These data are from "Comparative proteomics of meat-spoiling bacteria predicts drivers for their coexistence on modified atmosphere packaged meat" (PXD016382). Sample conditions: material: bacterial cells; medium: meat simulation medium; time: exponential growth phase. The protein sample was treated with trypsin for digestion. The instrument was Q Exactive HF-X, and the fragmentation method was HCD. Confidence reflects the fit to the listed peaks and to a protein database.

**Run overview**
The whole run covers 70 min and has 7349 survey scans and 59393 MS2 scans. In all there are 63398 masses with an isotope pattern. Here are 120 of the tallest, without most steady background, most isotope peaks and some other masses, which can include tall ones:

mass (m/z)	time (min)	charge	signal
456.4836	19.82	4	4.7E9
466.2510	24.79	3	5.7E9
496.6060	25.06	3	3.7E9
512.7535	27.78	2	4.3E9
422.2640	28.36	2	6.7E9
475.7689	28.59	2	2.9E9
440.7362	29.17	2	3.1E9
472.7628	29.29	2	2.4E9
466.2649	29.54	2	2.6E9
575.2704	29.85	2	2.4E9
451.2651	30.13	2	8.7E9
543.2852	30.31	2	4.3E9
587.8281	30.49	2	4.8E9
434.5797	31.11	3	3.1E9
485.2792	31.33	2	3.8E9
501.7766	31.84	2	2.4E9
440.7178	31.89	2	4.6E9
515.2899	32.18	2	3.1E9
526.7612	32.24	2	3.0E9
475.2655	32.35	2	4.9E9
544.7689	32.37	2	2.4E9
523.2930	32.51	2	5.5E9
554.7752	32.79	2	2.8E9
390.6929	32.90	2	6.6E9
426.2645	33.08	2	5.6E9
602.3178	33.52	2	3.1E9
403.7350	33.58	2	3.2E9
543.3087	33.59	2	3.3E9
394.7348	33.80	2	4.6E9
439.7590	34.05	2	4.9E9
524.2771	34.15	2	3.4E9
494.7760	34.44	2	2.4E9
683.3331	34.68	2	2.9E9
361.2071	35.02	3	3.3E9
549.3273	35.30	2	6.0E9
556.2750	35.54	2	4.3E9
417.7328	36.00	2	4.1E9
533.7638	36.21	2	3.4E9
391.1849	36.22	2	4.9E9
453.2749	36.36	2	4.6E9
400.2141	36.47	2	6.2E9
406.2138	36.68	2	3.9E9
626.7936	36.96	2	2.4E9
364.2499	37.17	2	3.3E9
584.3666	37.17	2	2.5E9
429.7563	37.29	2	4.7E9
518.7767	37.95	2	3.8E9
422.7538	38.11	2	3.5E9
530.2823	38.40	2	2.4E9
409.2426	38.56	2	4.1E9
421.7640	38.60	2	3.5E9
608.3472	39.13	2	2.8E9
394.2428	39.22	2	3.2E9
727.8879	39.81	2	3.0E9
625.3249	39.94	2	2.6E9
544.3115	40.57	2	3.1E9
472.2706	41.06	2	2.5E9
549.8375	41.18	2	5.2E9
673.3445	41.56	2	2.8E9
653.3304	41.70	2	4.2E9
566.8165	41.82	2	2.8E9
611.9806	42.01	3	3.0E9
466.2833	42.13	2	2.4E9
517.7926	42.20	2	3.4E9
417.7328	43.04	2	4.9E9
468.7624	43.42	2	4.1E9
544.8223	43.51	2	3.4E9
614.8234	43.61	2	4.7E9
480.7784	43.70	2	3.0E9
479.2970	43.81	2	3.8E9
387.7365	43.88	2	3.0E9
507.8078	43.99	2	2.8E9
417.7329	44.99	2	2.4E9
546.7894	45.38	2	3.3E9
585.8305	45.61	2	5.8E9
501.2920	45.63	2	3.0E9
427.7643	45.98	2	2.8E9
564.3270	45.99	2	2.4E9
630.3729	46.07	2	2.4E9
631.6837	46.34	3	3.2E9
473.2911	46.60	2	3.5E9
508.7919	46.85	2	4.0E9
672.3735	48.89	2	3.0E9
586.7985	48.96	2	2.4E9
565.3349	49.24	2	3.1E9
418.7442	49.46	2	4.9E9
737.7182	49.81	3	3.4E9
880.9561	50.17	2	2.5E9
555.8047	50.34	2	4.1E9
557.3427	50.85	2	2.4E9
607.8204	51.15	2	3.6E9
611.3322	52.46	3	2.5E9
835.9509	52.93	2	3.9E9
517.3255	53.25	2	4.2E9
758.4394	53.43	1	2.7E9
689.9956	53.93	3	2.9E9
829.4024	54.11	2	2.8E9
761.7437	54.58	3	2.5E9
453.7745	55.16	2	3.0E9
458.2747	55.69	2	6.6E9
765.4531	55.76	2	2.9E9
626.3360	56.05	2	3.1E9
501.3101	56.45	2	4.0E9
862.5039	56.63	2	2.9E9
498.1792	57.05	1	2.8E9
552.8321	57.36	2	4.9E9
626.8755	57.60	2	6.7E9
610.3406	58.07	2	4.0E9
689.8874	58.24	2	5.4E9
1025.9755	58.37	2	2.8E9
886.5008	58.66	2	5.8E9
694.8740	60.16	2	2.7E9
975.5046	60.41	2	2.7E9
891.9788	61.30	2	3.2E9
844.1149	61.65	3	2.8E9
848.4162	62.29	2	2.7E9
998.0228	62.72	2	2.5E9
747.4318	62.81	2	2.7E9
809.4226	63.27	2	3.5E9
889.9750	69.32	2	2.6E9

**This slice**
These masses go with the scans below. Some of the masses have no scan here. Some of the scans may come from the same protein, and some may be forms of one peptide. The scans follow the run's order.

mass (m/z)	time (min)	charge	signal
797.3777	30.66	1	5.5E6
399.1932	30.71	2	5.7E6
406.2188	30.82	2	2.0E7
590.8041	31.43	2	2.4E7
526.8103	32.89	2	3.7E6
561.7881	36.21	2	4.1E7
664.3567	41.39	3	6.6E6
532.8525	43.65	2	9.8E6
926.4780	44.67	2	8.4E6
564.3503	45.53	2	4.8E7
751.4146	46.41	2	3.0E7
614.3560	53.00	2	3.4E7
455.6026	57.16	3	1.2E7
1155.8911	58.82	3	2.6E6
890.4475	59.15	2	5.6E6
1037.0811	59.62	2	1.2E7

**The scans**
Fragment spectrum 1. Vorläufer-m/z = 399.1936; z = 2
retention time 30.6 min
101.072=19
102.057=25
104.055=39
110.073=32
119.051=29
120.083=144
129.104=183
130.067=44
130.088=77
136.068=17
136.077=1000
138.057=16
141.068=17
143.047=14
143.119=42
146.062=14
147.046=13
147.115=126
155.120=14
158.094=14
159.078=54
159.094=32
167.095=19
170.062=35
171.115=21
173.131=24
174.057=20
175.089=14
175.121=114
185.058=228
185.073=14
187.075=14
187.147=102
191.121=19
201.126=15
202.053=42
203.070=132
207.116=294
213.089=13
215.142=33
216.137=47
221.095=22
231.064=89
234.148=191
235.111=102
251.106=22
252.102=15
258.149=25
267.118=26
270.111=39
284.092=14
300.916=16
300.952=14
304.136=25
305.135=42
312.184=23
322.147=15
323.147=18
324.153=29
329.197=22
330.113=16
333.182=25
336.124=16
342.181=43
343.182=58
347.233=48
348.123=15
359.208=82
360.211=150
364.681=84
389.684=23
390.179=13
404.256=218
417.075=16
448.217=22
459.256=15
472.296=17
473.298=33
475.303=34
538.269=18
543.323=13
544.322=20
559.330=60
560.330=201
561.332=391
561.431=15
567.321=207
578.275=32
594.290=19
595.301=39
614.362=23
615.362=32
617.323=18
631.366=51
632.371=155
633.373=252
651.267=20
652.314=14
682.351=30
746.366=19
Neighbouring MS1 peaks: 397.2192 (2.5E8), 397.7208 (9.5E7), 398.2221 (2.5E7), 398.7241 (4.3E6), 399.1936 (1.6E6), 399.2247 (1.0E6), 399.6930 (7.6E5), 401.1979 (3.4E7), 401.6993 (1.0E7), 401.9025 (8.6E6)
Explained peaks: 147.115: y1 +K, 234.148: y2 +S, 347.233: y3 +L, 404.256: y4 +G, 567.321: y5 +Y, 682.351: y6 +D, 231.064: b2 +DD, 651.267: b6, 129.104: y1-H2O, 130.088: y1-NH3, 216.137: y2-H2O, 203.070: a2, 258.149: int GLS, 336.124: int DYG, 136.077: imm. Y
Sequence: DDYGLSK
How sure: 99%
Source protein: Cell shape-determining protein MreC (mreC, A0A9Q3SZB9)

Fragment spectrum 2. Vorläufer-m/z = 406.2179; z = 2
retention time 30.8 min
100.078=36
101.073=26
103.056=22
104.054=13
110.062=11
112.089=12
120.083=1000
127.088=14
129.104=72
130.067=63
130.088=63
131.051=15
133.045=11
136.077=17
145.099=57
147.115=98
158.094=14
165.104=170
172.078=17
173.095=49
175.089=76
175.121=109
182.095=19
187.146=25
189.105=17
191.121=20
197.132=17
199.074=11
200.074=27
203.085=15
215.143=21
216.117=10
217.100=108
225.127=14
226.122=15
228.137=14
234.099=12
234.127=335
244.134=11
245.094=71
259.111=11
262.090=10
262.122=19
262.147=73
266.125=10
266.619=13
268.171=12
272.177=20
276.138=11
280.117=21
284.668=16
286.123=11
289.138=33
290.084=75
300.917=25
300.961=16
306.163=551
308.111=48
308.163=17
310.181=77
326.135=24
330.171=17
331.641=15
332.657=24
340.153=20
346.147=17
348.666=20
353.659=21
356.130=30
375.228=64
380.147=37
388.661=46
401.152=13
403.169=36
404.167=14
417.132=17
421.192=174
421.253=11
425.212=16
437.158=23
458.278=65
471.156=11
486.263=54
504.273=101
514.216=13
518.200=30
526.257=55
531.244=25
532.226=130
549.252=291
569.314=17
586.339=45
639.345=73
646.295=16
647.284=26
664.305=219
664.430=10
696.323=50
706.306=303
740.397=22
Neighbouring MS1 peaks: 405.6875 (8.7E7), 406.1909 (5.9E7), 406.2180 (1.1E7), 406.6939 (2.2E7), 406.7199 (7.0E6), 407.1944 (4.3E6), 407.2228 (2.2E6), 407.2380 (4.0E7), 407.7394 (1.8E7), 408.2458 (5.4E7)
Explained peaks: 147.115: y1 +K, 310.181: y2 +Y, 425.212: y3 +D, 526.257: y4 +T, 639.345: y5 +L, 740.397: y6 +T, 173.095: b2 +AT, 129.104: y1-H2O, 130.088: y1-NH3, 268.171: b3-H2O, 145.099: a2, 136.077: imm. Y
Sequence: ATLTDYK
How sure: 90%
Source protein: Cell shape-determining protein MreC (mreC, A0A9Q3SZB9)

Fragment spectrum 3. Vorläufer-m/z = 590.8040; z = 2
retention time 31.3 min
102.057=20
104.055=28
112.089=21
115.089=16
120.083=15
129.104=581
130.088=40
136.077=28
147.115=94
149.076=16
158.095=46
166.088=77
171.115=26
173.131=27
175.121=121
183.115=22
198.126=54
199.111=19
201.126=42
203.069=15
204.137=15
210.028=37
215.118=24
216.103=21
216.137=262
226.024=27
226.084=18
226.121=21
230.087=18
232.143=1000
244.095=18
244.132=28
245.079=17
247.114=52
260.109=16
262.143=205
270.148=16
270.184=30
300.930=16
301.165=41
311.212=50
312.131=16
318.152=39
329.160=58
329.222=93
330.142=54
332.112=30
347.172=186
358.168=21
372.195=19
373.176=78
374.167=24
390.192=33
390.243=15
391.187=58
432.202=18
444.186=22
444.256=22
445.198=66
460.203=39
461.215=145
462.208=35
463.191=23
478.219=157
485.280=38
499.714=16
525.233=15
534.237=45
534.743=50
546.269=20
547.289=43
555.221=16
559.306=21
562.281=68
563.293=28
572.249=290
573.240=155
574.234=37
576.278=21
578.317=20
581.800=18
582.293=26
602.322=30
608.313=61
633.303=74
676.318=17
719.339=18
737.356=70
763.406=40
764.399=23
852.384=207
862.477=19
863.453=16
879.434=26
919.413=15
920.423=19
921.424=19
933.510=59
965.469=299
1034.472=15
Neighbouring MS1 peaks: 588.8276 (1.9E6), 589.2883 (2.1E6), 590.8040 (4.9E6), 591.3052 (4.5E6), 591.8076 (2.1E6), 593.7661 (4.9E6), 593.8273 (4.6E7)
Explained peaks: 147.115: y1 +K, 262.143: y2 +D, 608.313: y5 +FAQ, 737.356: y6 +E, 852.384: y7 +D, 965.469: y8 +I, 547.289: y9^2+ +K, 216.137: b2 +SK, 329.222: b3 +I, 129.104: y1-H2O, 130.088: y1-NH3, 244.132: y2-H2O, 372.195: y3-H2O, 373.176: y3-NH3, 719.339: y6-H2O, 198.126: b2-H2O, 199.111: b2-NH3, 311.212: b3-H2O, 581.800: p-H2O^2+, 582.293: p-NH3^2+, 358.168: int IDE, 462.208: int FAQD, 463.191: int DEFA, 102.057: imm. E, 120.083: imm. F
Sequence: SKIDEFAQDK
How sure: 99%
Source protein: Cell shape-determining protein MreC (mreC, A0A9Q3SZB9)
Probable co-eluting peptide: VM[Oxidation]AVNAGSSSLK (2+, m/z 590.31): 247.114: b2, 318.152: b3, 763.406: y8, 862.477: y9, 920.423: b10, 933.510: y10

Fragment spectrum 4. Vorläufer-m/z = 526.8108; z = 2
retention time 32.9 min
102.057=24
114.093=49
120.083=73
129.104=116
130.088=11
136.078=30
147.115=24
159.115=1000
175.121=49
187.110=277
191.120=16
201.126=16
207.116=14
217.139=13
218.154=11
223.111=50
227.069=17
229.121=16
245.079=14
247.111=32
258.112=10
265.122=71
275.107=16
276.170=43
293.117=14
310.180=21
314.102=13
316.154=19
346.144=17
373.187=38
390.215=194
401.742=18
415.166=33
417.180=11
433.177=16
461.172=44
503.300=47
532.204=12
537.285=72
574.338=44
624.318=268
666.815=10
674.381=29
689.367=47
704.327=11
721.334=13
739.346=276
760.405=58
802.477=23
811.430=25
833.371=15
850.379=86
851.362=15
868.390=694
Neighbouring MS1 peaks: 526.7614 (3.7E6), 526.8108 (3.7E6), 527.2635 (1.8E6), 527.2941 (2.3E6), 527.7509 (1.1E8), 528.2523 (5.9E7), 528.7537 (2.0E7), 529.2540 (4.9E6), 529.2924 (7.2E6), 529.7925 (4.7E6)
Explained peaks: 147.115: y1 +K, 310.180: y2 +Y, 811.430: y7, 130.088: y1-NH3, 136.078: imm. Y
Sequence: LKATLTDYK
How sure: 90%
Source protein: Cell shape-determining protein MreC (mreC, A0A9Q3SZB9)

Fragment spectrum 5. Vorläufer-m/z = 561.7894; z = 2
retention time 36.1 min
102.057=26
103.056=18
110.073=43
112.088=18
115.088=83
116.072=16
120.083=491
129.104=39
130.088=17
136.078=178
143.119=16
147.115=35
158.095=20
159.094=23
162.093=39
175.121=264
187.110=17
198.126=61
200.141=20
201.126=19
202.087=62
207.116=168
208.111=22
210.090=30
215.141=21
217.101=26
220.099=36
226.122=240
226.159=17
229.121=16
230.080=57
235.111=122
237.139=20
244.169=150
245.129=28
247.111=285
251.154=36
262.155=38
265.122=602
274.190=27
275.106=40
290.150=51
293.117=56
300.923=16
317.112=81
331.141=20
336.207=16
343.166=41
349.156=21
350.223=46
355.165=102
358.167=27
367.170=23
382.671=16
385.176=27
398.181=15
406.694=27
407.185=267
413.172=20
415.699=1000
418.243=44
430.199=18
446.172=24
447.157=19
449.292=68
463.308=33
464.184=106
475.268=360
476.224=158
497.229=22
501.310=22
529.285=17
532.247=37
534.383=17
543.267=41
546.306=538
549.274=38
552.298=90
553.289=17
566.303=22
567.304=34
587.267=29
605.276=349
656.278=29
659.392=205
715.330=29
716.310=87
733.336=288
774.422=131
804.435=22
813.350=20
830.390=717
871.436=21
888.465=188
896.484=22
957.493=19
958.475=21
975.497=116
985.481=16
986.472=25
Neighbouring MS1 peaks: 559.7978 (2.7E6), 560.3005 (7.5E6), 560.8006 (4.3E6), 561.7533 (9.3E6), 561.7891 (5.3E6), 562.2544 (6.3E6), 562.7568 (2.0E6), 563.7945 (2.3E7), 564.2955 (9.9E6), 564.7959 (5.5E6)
Explained peaks: 175.121: y1 +R, 262.155: y2 +S, 418.243: y4 +GV, 475.268: y5 +G, 546.306: y6 +A, 659.392: y7 +L, 774.422: y8 +D, 888.465: y9 +N, 975.497: y10 +S, 235.111: b2 +FS, 349.156: b3 +N, 464.184: b4 +D, 158.095: y1-NH3, 245.129: y2-NH3, 529.285: y6-NH3, 871.436: y9-NH3, 957.493: y10-H2O, 958.475: y10-NH3, 217.101: b2-H2O, 331.141: b3-H2O, 446.172: b4-H2O, 447.157: b4-NH3, 207.116: a2, 317.112: int SND, 343.166: int NDL, 430.199: int SNDL, 112.088: imm. R-NH3, 120.083: imm. F
Sequence: FSNDLAGGVSR
How sure: 99%
Source protein: Cell shape-determining protein MreC (mreC, A0A9Q3SZB9)

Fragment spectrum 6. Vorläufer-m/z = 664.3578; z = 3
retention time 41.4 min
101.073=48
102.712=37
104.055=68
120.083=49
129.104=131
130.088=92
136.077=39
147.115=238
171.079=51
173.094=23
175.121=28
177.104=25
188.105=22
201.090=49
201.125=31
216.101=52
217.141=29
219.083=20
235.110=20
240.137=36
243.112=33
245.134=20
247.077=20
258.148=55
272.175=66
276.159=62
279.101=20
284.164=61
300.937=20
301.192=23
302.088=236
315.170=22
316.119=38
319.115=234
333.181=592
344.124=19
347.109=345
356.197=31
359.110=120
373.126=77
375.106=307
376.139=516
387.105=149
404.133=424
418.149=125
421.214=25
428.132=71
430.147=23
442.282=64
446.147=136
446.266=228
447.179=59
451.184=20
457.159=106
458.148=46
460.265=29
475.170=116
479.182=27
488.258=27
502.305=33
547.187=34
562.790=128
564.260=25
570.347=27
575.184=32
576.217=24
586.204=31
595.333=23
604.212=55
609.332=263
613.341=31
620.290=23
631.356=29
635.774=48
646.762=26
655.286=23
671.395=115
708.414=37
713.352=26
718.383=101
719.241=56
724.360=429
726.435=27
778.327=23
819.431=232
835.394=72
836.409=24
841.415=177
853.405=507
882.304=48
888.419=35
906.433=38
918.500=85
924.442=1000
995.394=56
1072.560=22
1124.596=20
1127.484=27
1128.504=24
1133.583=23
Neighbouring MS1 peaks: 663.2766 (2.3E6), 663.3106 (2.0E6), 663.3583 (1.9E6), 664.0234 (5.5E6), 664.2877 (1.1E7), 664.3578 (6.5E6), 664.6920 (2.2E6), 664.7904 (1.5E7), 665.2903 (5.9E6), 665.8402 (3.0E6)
Explained peaks: 147.115: y1 +K, 502.305: y4 +NQI, 631.356: y5 +E, 718.383: y6 +S, 819.431: y7 +T, 918.500: y8 +V, 258.148: b2 +EK, 613.341: b5 +NQL, 1072.560: b9, 129.104: y1-H2O, 130.088: y1-NH3, 240.137: b2-H2O, 595.333: b5-H2O, 708.414: b6-H2O, 101.073: imm. Q, 104.055: imm. M
Sequence: EKNQLIMSQVTSENQIK picked at isotope +1
How sure: 90%
Source protein: Cell shape-determining protein MreC (mreC, A0A9Q3SZB9)

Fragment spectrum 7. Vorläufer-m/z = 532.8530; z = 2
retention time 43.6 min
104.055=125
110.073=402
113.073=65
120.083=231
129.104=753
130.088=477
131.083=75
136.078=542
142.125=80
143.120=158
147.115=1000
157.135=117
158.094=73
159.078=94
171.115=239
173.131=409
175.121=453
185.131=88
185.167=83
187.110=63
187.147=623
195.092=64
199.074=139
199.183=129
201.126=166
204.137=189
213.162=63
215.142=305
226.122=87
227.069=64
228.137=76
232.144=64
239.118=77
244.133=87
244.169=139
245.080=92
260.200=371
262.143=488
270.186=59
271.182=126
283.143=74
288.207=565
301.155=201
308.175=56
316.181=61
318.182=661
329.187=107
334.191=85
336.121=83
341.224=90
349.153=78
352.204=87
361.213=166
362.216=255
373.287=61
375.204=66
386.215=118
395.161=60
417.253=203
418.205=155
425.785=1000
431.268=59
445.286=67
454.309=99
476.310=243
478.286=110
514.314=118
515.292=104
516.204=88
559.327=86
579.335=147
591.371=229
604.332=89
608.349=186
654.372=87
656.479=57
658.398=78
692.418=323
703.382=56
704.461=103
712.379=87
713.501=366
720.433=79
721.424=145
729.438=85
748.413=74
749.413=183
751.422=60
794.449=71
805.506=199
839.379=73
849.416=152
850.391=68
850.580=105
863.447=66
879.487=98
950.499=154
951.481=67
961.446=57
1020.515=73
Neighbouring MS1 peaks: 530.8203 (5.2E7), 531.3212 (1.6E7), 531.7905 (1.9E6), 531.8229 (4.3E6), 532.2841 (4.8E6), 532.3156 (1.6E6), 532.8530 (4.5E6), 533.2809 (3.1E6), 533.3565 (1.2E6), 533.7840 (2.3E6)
Explained peaks: 147.115: y1 +K, 260.200: y2 +I, 373.287: y3 +I, 656.479: y6 +GLL, 713.501: y7 +G, 425.785: y8^2+ +H, 476.310: y9^2+ +T, 215.142: b2 +LT, 352.204: b3 +H, 579.335: b6 +GGL, 692.418: b7 +L, 805.506: b8 +I, 129.104: y1-H2O, 130.088: y1-NH3, 334.191: b3-H2O, 187.147: a2, 228.137: int GGL, 341.224: int GGLL, 110.073: imm. H
Sequence: LTHGGLLIIK
How sure: 99%
Source protein: SAM-dependent methyltransferase (C122C_1850, A0A9Q3SZZ5)

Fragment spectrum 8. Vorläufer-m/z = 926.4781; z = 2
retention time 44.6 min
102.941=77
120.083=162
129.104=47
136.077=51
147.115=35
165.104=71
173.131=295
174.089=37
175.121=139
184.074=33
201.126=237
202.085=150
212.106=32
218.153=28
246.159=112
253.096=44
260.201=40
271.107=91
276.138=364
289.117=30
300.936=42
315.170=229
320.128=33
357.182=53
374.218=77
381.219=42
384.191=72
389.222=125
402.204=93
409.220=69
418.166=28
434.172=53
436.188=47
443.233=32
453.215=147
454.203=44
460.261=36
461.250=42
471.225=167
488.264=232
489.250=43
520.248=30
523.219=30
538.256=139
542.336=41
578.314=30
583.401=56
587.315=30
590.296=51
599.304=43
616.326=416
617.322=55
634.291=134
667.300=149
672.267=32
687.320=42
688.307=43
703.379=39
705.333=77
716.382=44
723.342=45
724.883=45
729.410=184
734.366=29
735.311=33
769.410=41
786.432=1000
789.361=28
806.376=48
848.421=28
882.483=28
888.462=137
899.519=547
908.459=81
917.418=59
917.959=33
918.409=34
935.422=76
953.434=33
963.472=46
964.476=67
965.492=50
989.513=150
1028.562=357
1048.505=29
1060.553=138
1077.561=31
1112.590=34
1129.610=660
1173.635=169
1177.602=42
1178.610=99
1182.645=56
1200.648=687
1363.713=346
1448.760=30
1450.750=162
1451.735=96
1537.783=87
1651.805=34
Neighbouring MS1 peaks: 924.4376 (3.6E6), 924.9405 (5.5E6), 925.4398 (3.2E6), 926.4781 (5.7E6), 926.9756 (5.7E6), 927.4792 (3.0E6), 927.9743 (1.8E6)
Explained peaks: 175.121: y1 +R, 246.159: y2 +A, 374.218: y3 +Q, 488.264: y4 +N, 616.326: y5 +Q, 729.410: y6 +I, 786.432: y7 +G, 899.519: y8 +L, 1028.562: y9 +E, 1129.610: y10 +T, 1200.648: y11 +A, 1363.713: y12 +Y, 1450.750: y13 +S, 1537.783: y14 +S, 201.126: b2 +SI, 315.170: b3 +N, 402.204: b4 +S, 723.342: b7 +SYA, 953.434: b9 +TE, 769.410: y7-NH3, 882.483: y8-NH3, 1112.590: y10-NH3, 1182.645: y11-H2O, 384.191: b4-H2O, 471.225: b5-H2O, 634.291: b6-H2O, 705.333: b7-H2O, 806.376: b8-H2O, 935.422: b9-H2O, 1048.505: b10-H2O, 173.131: a2, 917.959: p-NH3^2+, 174.089: int NS-CO, 184.074: int NS-H2O, 202.085: int NS, 271.107: int NSS-H2O, 289.117: int NSS, 136.077: imm. Y
Sequence: SINSSYATELGIQNQAR
How sure: 99%
Source protein: SAM-dependent methyltransferase (C122C_1850, A0A9Q3SZZ5)

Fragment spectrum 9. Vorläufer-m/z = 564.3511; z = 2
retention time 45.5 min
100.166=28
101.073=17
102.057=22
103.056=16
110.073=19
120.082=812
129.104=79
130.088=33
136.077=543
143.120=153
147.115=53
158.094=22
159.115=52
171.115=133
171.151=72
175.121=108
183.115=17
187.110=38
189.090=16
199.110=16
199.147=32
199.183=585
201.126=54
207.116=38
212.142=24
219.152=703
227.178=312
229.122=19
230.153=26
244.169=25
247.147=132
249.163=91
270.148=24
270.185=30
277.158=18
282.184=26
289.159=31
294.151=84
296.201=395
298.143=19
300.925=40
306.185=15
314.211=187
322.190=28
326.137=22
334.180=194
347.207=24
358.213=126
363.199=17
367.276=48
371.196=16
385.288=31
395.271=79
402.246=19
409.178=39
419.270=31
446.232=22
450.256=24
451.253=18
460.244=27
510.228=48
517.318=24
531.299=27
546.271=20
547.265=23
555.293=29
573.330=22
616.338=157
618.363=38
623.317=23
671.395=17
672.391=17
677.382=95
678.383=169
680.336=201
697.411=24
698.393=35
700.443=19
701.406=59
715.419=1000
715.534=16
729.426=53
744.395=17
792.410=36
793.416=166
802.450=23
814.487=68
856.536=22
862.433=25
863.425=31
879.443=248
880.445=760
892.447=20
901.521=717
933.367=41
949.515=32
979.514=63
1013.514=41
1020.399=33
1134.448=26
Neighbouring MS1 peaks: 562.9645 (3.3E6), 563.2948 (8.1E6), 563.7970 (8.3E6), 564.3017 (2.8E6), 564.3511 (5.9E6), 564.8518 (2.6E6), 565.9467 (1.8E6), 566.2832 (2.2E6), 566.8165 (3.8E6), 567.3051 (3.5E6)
Explained peaks: 175.121: y1 +R, 517.318: y5, 618.363: y6 +T, 715.419: y7 +P, 358.213: y7^2+, 814.487: y8 +V, 901.521: y9 +S, 227.178: b2 +II, 314.211: b3 +S, 158.094: y1-NH3, 697.411: y7-H2O, 698.393: y7-NH3, 296.201: b3-H2O, 395.271: b4-H2O, 199.183: a2, 371.196: int PTTA
Sequence: IISVPTTAIGR
How sure: 99%
Source protein: Cell shape-determining protein MreC (mreC, A0A9Q3SZB9)
Probable co-eluting peptide: LGYIGLTDM[Oxidation]K (2+, m/z 563.80): 147.115: y1, 171.115: b2, 294.151: y2, 334.180: b3, 409.178: y3, 510.228: y4, 623.317: y5, 680.336: y6, 1013.514: y9

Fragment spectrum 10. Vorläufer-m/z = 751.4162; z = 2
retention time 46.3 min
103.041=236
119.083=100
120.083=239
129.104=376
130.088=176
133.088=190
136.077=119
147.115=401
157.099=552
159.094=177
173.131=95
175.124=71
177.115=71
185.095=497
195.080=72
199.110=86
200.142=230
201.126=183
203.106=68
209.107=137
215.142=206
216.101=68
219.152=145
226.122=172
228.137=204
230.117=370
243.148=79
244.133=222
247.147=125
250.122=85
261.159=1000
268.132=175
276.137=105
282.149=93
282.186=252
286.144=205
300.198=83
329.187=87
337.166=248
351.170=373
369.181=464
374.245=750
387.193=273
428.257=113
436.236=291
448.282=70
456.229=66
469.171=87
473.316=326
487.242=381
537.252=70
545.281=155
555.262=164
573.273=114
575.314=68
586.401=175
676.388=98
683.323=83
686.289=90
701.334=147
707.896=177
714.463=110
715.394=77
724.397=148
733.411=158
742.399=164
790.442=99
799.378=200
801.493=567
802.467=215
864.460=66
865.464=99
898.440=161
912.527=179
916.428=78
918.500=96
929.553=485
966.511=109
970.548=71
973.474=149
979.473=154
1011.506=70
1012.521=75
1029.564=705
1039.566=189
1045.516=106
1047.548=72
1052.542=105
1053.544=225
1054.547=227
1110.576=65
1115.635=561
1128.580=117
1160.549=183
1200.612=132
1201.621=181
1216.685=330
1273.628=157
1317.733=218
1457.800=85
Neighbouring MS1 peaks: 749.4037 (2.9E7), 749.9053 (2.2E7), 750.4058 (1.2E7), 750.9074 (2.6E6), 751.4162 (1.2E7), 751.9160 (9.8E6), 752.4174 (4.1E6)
Explained peaks: 147.115: y1 +K, 261.159: y2 +N, 374.245: y3 +I, 473.316: y4 +V, 586.401: y5 +L, 714.463: y6 +Q, 801.493: y7 +S, 929.553: y8 +Q, 1115.635: y9 +W, 1216.685: y10 +T, 1317.733: y11 +T, 707.896: y12^2+ +P, 185.095: b2 +SP, 286.144: b3 +T, 387.193: b4 +T, 573.273: b5 +W, 701.334: b6 +Q, 916.428: b8 +SQ, 1128.580: b10 +LV, 129.104: y1-H2O, 130.088: y1-NH3, 243.148: y2-H2O, 244.133: y2-NH3, 912.527: y8-NH3, 268.132: b3-H2O, 369.181: b4-H2O, 555.262: b5-H2O, 683.323: b6-H2O, 1011.506: b9-H2O, 1110.576: b10-H2O, 157.099: a2, 545.281: a5, 199.110: int PT, 200.142: int IN-CO, 203.106: int TT, 216.101: int QS, 228.137: int IN, 329.187: int SQL, 428.257: int SQLV, 159.094: imm. W
Sequence: SPTTWQSQLVINK
How sure: 99%
Source protein: Cell shape-determining protein MreC (mreC, A0A9Q3SZB9)

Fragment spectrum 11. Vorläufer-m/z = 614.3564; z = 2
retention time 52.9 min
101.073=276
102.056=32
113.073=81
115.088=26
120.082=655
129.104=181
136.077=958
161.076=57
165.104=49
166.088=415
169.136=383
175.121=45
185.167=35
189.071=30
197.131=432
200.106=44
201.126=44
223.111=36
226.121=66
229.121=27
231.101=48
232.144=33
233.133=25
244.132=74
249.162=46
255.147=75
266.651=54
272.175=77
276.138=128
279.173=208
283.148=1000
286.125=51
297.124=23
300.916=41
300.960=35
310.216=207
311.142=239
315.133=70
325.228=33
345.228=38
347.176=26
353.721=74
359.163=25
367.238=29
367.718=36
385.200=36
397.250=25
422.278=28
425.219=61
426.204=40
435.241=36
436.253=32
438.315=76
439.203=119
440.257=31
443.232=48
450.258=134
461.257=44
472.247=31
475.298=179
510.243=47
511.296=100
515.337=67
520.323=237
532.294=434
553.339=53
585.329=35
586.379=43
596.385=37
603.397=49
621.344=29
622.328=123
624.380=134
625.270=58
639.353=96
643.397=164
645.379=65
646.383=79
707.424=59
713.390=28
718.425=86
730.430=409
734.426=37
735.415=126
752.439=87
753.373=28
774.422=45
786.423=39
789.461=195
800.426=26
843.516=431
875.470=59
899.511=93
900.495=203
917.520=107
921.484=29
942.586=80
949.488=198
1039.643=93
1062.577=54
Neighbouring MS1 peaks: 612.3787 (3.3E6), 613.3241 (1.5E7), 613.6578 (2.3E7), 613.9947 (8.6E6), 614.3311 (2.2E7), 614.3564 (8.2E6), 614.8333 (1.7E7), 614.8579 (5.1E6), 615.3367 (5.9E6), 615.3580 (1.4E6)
Explained peaks: 175.121: y1 +R, 232.144: y2 +G, 345.228: y3 +I, 515.337: y5 +GI, 586.379: y6 +A, 643.397: y7 +G, 730.430: y8 +S, 843.516: y9 +L, 942.586: y10 +V, 1039.643: y11 +P, 520.323: y11^2+, 189.071: b2 +GM, 286.125: b3 +P, 385.200: b4 +V, 161.076: a2
Sequence: GMPVLSGAGIIGR
How sure: 90%
Source protein: Cell shape-determining protein MreC (mreC, A0A9Q3SZB9)
Probable co-eluting peptide: DKDLLQSYTELPYPR (3+, m/z 613.32): 244.132: b2, 272.175: y2, 359.163: b3, 435.241: y3, 472.247: b4, 532.294: y4, 585.329: b5, 645.379: y5, 713.390: b6, 774.422: y6, 800.426: b7, 875.470: y7

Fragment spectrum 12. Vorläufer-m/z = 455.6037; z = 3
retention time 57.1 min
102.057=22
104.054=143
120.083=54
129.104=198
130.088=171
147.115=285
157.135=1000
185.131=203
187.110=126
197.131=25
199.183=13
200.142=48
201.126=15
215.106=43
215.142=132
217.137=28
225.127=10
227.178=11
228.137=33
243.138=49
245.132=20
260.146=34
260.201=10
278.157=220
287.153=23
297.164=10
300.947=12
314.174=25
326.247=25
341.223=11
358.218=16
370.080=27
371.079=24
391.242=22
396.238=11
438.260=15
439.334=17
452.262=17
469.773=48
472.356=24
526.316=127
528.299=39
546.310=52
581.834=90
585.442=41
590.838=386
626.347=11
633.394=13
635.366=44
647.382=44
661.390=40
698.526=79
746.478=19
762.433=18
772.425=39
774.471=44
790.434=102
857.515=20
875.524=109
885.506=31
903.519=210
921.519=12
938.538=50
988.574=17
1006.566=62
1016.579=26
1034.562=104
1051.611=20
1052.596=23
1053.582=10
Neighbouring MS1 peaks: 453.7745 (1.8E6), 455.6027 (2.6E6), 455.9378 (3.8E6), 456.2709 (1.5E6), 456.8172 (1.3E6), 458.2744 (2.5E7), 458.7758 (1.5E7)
Explained peaks: 147.115: y1 +K, 260.201: y2 +L, 1051.611: y8, 526.316: y8^2+, 590.838: y9^2+ +E, 626.347: y10^2+ +A, 185.131: b2 +LA, 314.174: b3 +E, 129.104: y1-H2O, 130.088: y1-NH3, 581.834: y9-H2O^2+, 157.135: a2, 102.057: imm. E, 120.083: imm. F
Sequence: LAEKNHFHKLK
How sure: 60%
Source protein: GNAT family N-acetyltransferase (RAK27_15695, A0AAW9K794, Carnobacterium maltaromaticum), if the peptide is right

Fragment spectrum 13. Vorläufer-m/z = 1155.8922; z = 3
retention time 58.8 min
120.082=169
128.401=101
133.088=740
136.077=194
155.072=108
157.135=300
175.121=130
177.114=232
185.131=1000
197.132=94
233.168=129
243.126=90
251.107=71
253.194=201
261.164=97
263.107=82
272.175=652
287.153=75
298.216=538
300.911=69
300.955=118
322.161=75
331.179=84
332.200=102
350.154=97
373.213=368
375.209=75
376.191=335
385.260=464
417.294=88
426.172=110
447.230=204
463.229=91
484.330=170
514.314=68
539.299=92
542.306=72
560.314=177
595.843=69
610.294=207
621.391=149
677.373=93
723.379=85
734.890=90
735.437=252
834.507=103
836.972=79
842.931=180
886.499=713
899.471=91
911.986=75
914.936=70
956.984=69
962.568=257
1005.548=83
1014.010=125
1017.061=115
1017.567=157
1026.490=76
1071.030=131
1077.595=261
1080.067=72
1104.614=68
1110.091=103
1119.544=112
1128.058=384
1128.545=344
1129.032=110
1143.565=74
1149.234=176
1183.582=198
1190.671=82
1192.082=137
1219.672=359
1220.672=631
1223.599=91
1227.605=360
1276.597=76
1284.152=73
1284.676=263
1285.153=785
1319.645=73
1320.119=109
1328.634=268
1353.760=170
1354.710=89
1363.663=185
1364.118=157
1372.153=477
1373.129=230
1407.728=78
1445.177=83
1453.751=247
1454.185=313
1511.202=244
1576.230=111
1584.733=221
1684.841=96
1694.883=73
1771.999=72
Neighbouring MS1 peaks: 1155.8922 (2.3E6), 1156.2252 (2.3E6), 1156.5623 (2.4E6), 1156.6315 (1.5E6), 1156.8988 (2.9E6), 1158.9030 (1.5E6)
Explained peaks: 175.121: y1 +R, 272.175: y2 +P, 385.260: y3 +L, 484.330: y4 +V, 621.391: y5 +H, 735.437: y6 +N, 834.507: y7 +V, 962.568: y8 +Q, 1077.595: y9 +D, 539.299: y9^2+, 1190.671: y10 +I, 595.843: y10^2+, 677.373: y11^2+ +Y, 734.890: y12^2+ +D, 1684.841: y14 +SE, 842.931: y14^2+, 899.471: y15^2+ +L, 956.984: y16^2+ +D, 1014.010: y17^2+ +N, 1071.030: y18^2+ +N, 1128.058: y19^2+ +N, 1192.082: y20^2+ +Q, 1227.605: y21^2+ +A, 1328.634: y23^2+ +SD, 1372.153: y24^2+ +S, 1511.202: y26^2+ +DY, 1584.733: y27^2+ +F, 185.131: b2 +IA, 298.216: b3 +I, 560.314: b5 +FD, 723.379: b6 +Y, 1119.544: y19-NH3^2+, 1276.597: y22-NH3^2+, 1320.119: y23-NH3^2+, 1445.177: y25-NH3^2+, 1576.230: y27-NH3^2+, 542.306: b5-H2O, 157.135: a2, 233.168: int IF-CO, 251.107: int YS, 261.164: int IF, 263.107: int FD, 332.200: int AIF, 376.191: int IFD, 426.172: int FDY, 447.230: int AIFD, 120.082: imm. F, 136.077: imm. Y
Sequence: IAIFDYSSDAQNNNDLSEDYIDQVNHVLPR
How sure: 99%
Source protein: SAM-dependent methyltransferase (C122C_1850, A0A9Q3SZZ5)

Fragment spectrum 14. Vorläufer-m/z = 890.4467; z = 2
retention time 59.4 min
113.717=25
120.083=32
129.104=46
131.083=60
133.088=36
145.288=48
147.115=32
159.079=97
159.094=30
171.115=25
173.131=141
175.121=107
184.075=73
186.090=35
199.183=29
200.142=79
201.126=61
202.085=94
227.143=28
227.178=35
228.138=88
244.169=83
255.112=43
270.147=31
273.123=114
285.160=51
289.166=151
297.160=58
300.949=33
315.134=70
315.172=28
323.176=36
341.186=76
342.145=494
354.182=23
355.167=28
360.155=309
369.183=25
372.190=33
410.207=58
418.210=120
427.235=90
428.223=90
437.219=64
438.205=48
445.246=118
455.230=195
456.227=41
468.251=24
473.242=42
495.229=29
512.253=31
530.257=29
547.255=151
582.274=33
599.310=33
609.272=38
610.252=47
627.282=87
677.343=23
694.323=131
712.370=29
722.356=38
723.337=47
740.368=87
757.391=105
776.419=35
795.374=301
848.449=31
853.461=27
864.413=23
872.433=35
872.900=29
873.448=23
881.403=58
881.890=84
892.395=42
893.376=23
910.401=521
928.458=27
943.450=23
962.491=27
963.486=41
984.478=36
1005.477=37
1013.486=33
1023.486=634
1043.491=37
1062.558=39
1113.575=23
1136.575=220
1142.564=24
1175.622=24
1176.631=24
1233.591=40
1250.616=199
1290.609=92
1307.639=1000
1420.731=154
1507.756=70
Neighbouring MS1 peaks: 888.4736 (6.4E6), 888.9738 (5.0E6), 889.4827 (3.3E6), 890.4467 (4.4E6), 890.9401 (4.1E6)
Explained peaks: 175.121: y1 +R, 289.166: y2 +N, 418.210: y3 +E, 547.255: y4 +E, 694.323: y5 +F, 795.374: y6 +T, 910.401: y7 +D, 1023.486: y8 +L, 1136.575: y9 +L, 1250.616: y10 +N, 1307.639: y11 +G, 1420.731: y12 +I, 1507.756: y13 +S, 159.079: b2 +SA, 273.123: b3 +N, 360.155: b4 +S, 473.242: b5 +I, 757.391: b8 +GNL, 892.395: y7-H2O, 893.376: y7-NH3, 1005.477: y8-H2O, 1233.591: y10-NH3, 1290.609: y11-NH3, 255.112: b3-H2O, 342.145: b4-H2O, 455.230: b5-H2O, 512.253: b6-H2O, 627.282: b7-NH3, 740.368: b8-NH3, 131.083: a2, 445.246: a5, 171.115: int IG, 173.131: int SI-CO, 184.075: int NS-H2O, 186.090: int AN, 199.183: int LL-CO, 200.142: int NL-CO, 201.126: int SI, 202.085: int NS, 227.178: int LL, 228.138: int NL, 285.160: int IGN, 297.160: int NSI-H2O, 315.172: int NSI, 372.190: int NSIG, 120.083: imm. F
Sequence: SANSIGNLLDTFEENR
How sure: 90%
Source protein: Cell shape-determining protein MreC (mreC, A0A9Q3SZB9)

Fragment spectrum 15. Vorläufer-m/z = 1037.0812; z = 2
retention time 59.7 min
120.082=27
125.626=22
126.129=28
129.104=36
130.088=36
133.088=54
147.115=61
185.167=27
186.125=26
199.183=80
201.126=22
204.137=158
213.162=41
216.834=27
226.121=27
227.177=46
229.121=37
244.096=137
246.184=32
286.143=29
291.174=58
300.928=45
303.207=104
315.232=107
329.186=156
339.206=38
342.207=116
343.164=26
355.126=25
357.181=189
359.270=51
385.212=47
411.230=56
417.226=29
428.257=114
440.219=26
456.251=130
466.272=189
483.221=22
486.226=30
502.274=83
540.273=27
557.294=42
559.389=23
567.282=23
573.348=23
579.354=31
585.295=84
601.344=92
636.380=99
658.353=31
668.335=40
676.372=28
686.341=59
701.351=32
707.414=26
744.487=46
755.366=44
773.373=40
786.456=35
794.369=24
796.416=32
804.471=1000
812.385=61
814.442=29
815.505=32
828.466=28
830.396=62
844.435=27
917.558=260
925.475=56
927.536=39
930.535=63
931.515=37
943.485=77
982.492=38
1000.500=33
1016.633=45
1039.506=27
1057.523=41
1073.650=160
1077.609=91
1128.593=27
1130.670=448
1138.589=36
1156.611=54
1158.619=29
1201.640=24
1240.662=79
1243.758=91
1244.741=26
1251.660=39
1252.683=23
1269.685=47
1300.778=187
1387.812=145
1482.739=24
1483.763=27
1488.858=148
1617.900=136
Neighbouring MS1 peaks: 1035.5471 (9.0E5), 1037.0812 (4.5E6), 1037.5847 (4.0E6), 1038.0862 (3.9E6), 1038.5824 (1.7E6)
Explained peaks: 147.115: y1 +K, 204.137: y2 +G, 303.207: y3 +V, 466.272: y4 +Y, 579.354: y5 +L, 636.380: y6 +G, 707.414: y7 +A, 804.471: y8 +P, 917.558: y9 +I, 1016.633: y10 +V, 1073.650: y11 +G, 1130.670: y12 +G, 1243.758: y13 +L, 1300.778: y14 +G, 1387.812: y15 +S, 1488.858: y16 +T, 1617.900: y17 +E, 244.096: b3 +AGD, 357.181: b4 +L, 456.251: b5 +V, 585.295: b6 +E, 686.341: b7 +T, 773.373: b8 +S, 830.396: b9 +G, 943.485: b10 +L, 1000.500: b11 +G, 1057.523: b12 +G, 1269.685: b14 +VI, 129.104: y1-H2O, 130.088: y1-NH3, 186.125: y2-H2O, 567.282: b6-H2O, 668.335: b7-H2O, 755.366: b8-H2O, 812.385: b9-H2O, 925.475: b10-H2O, 982.492: b11-H2O, 1138.589: b13-H2O, 329.186: a4, 428.257: a5, 658.353: a7, 185.167: int LV-CO, 201.126: int DL-CO, 213.162: int LV, 226.121: int PAG, 229.121: int DL, 286.143: int GDL, 339.206: int IPAG, 342.207: int LVE, 385.212: int GDLV, 502.274: int PAGLY, 601.344: int PAGLYV
Sequence: AGDLVETSGLGGVIPAGLYVGK
How sure: 99%
Source protein: Cell shape-determining protein MreC (mreC, A0A9Q3SZB9)

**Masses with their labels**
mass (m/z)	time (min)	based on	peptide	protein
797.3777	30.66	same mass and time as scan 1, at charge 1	DDYGLSK	mreC
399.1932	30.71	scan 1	DDYGLSK	mreC
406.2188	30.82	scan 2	ATLTDYK	mreC
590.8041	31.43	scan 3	SKIDEFAQDK	mreC
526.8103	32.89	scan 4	LKATLTDYK	mreC
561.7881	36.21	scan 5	FSNDLAGGVSR	mreC
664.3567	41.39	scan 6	EKNQLIMSQVTSENQIK picked at isotope +1	mreC
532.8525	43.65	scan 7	LTHGGLLIIK	SAM-dependent methyltransferase (A0A9Q3SZZ5)
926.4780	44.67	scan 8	SINSSYATELGIQNQAR	SAM-dependent methyltransferase (A0A9Q3SZZ5)
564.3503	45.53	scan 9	IISVPTTAIGR	mreC
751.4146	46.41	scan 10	SPTTWQSQLVINK	mreC
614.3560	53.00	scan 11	GMPVLSGAGIIGR	mreC
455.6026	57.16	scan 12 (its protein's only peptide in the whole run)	LAEKNHFHKLK (uncertain)	GNAT family N-acetyltransferase (A0AAW9K794), if the peptide is right (rests on one peptide)
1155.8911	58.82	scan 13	IAIFDYSSDAQNNNDLSEDYIDQVNHVLPR	SAM-dependent methyltransferase (A0A9Q3SZZ5)
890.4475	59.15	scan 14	SANSIGNLLDTFEENR	mreC
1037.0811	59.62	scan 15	AGDLVETSGLGGVIPAGLYVGK	mreC

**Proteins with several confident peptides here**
- Scans 1, 2, 3, 4, 5, 6, 9, 10, 11, 14 and 15: 11 peptides of Cell shape-determining protein MreC (mreC, A0A9Q3SZB9). These scans cover residues 43-80, 84-93, 112-120, 130-142, 151-163, 208-246 and 253-259 of its 285 residues.
- Scans 7, 8 and 13: 3 peptides of SAM-dependent methyltransferase (C122C_1850, A0A9Q3SZZ5). These scans cover residues 79-135 of its 173 residues.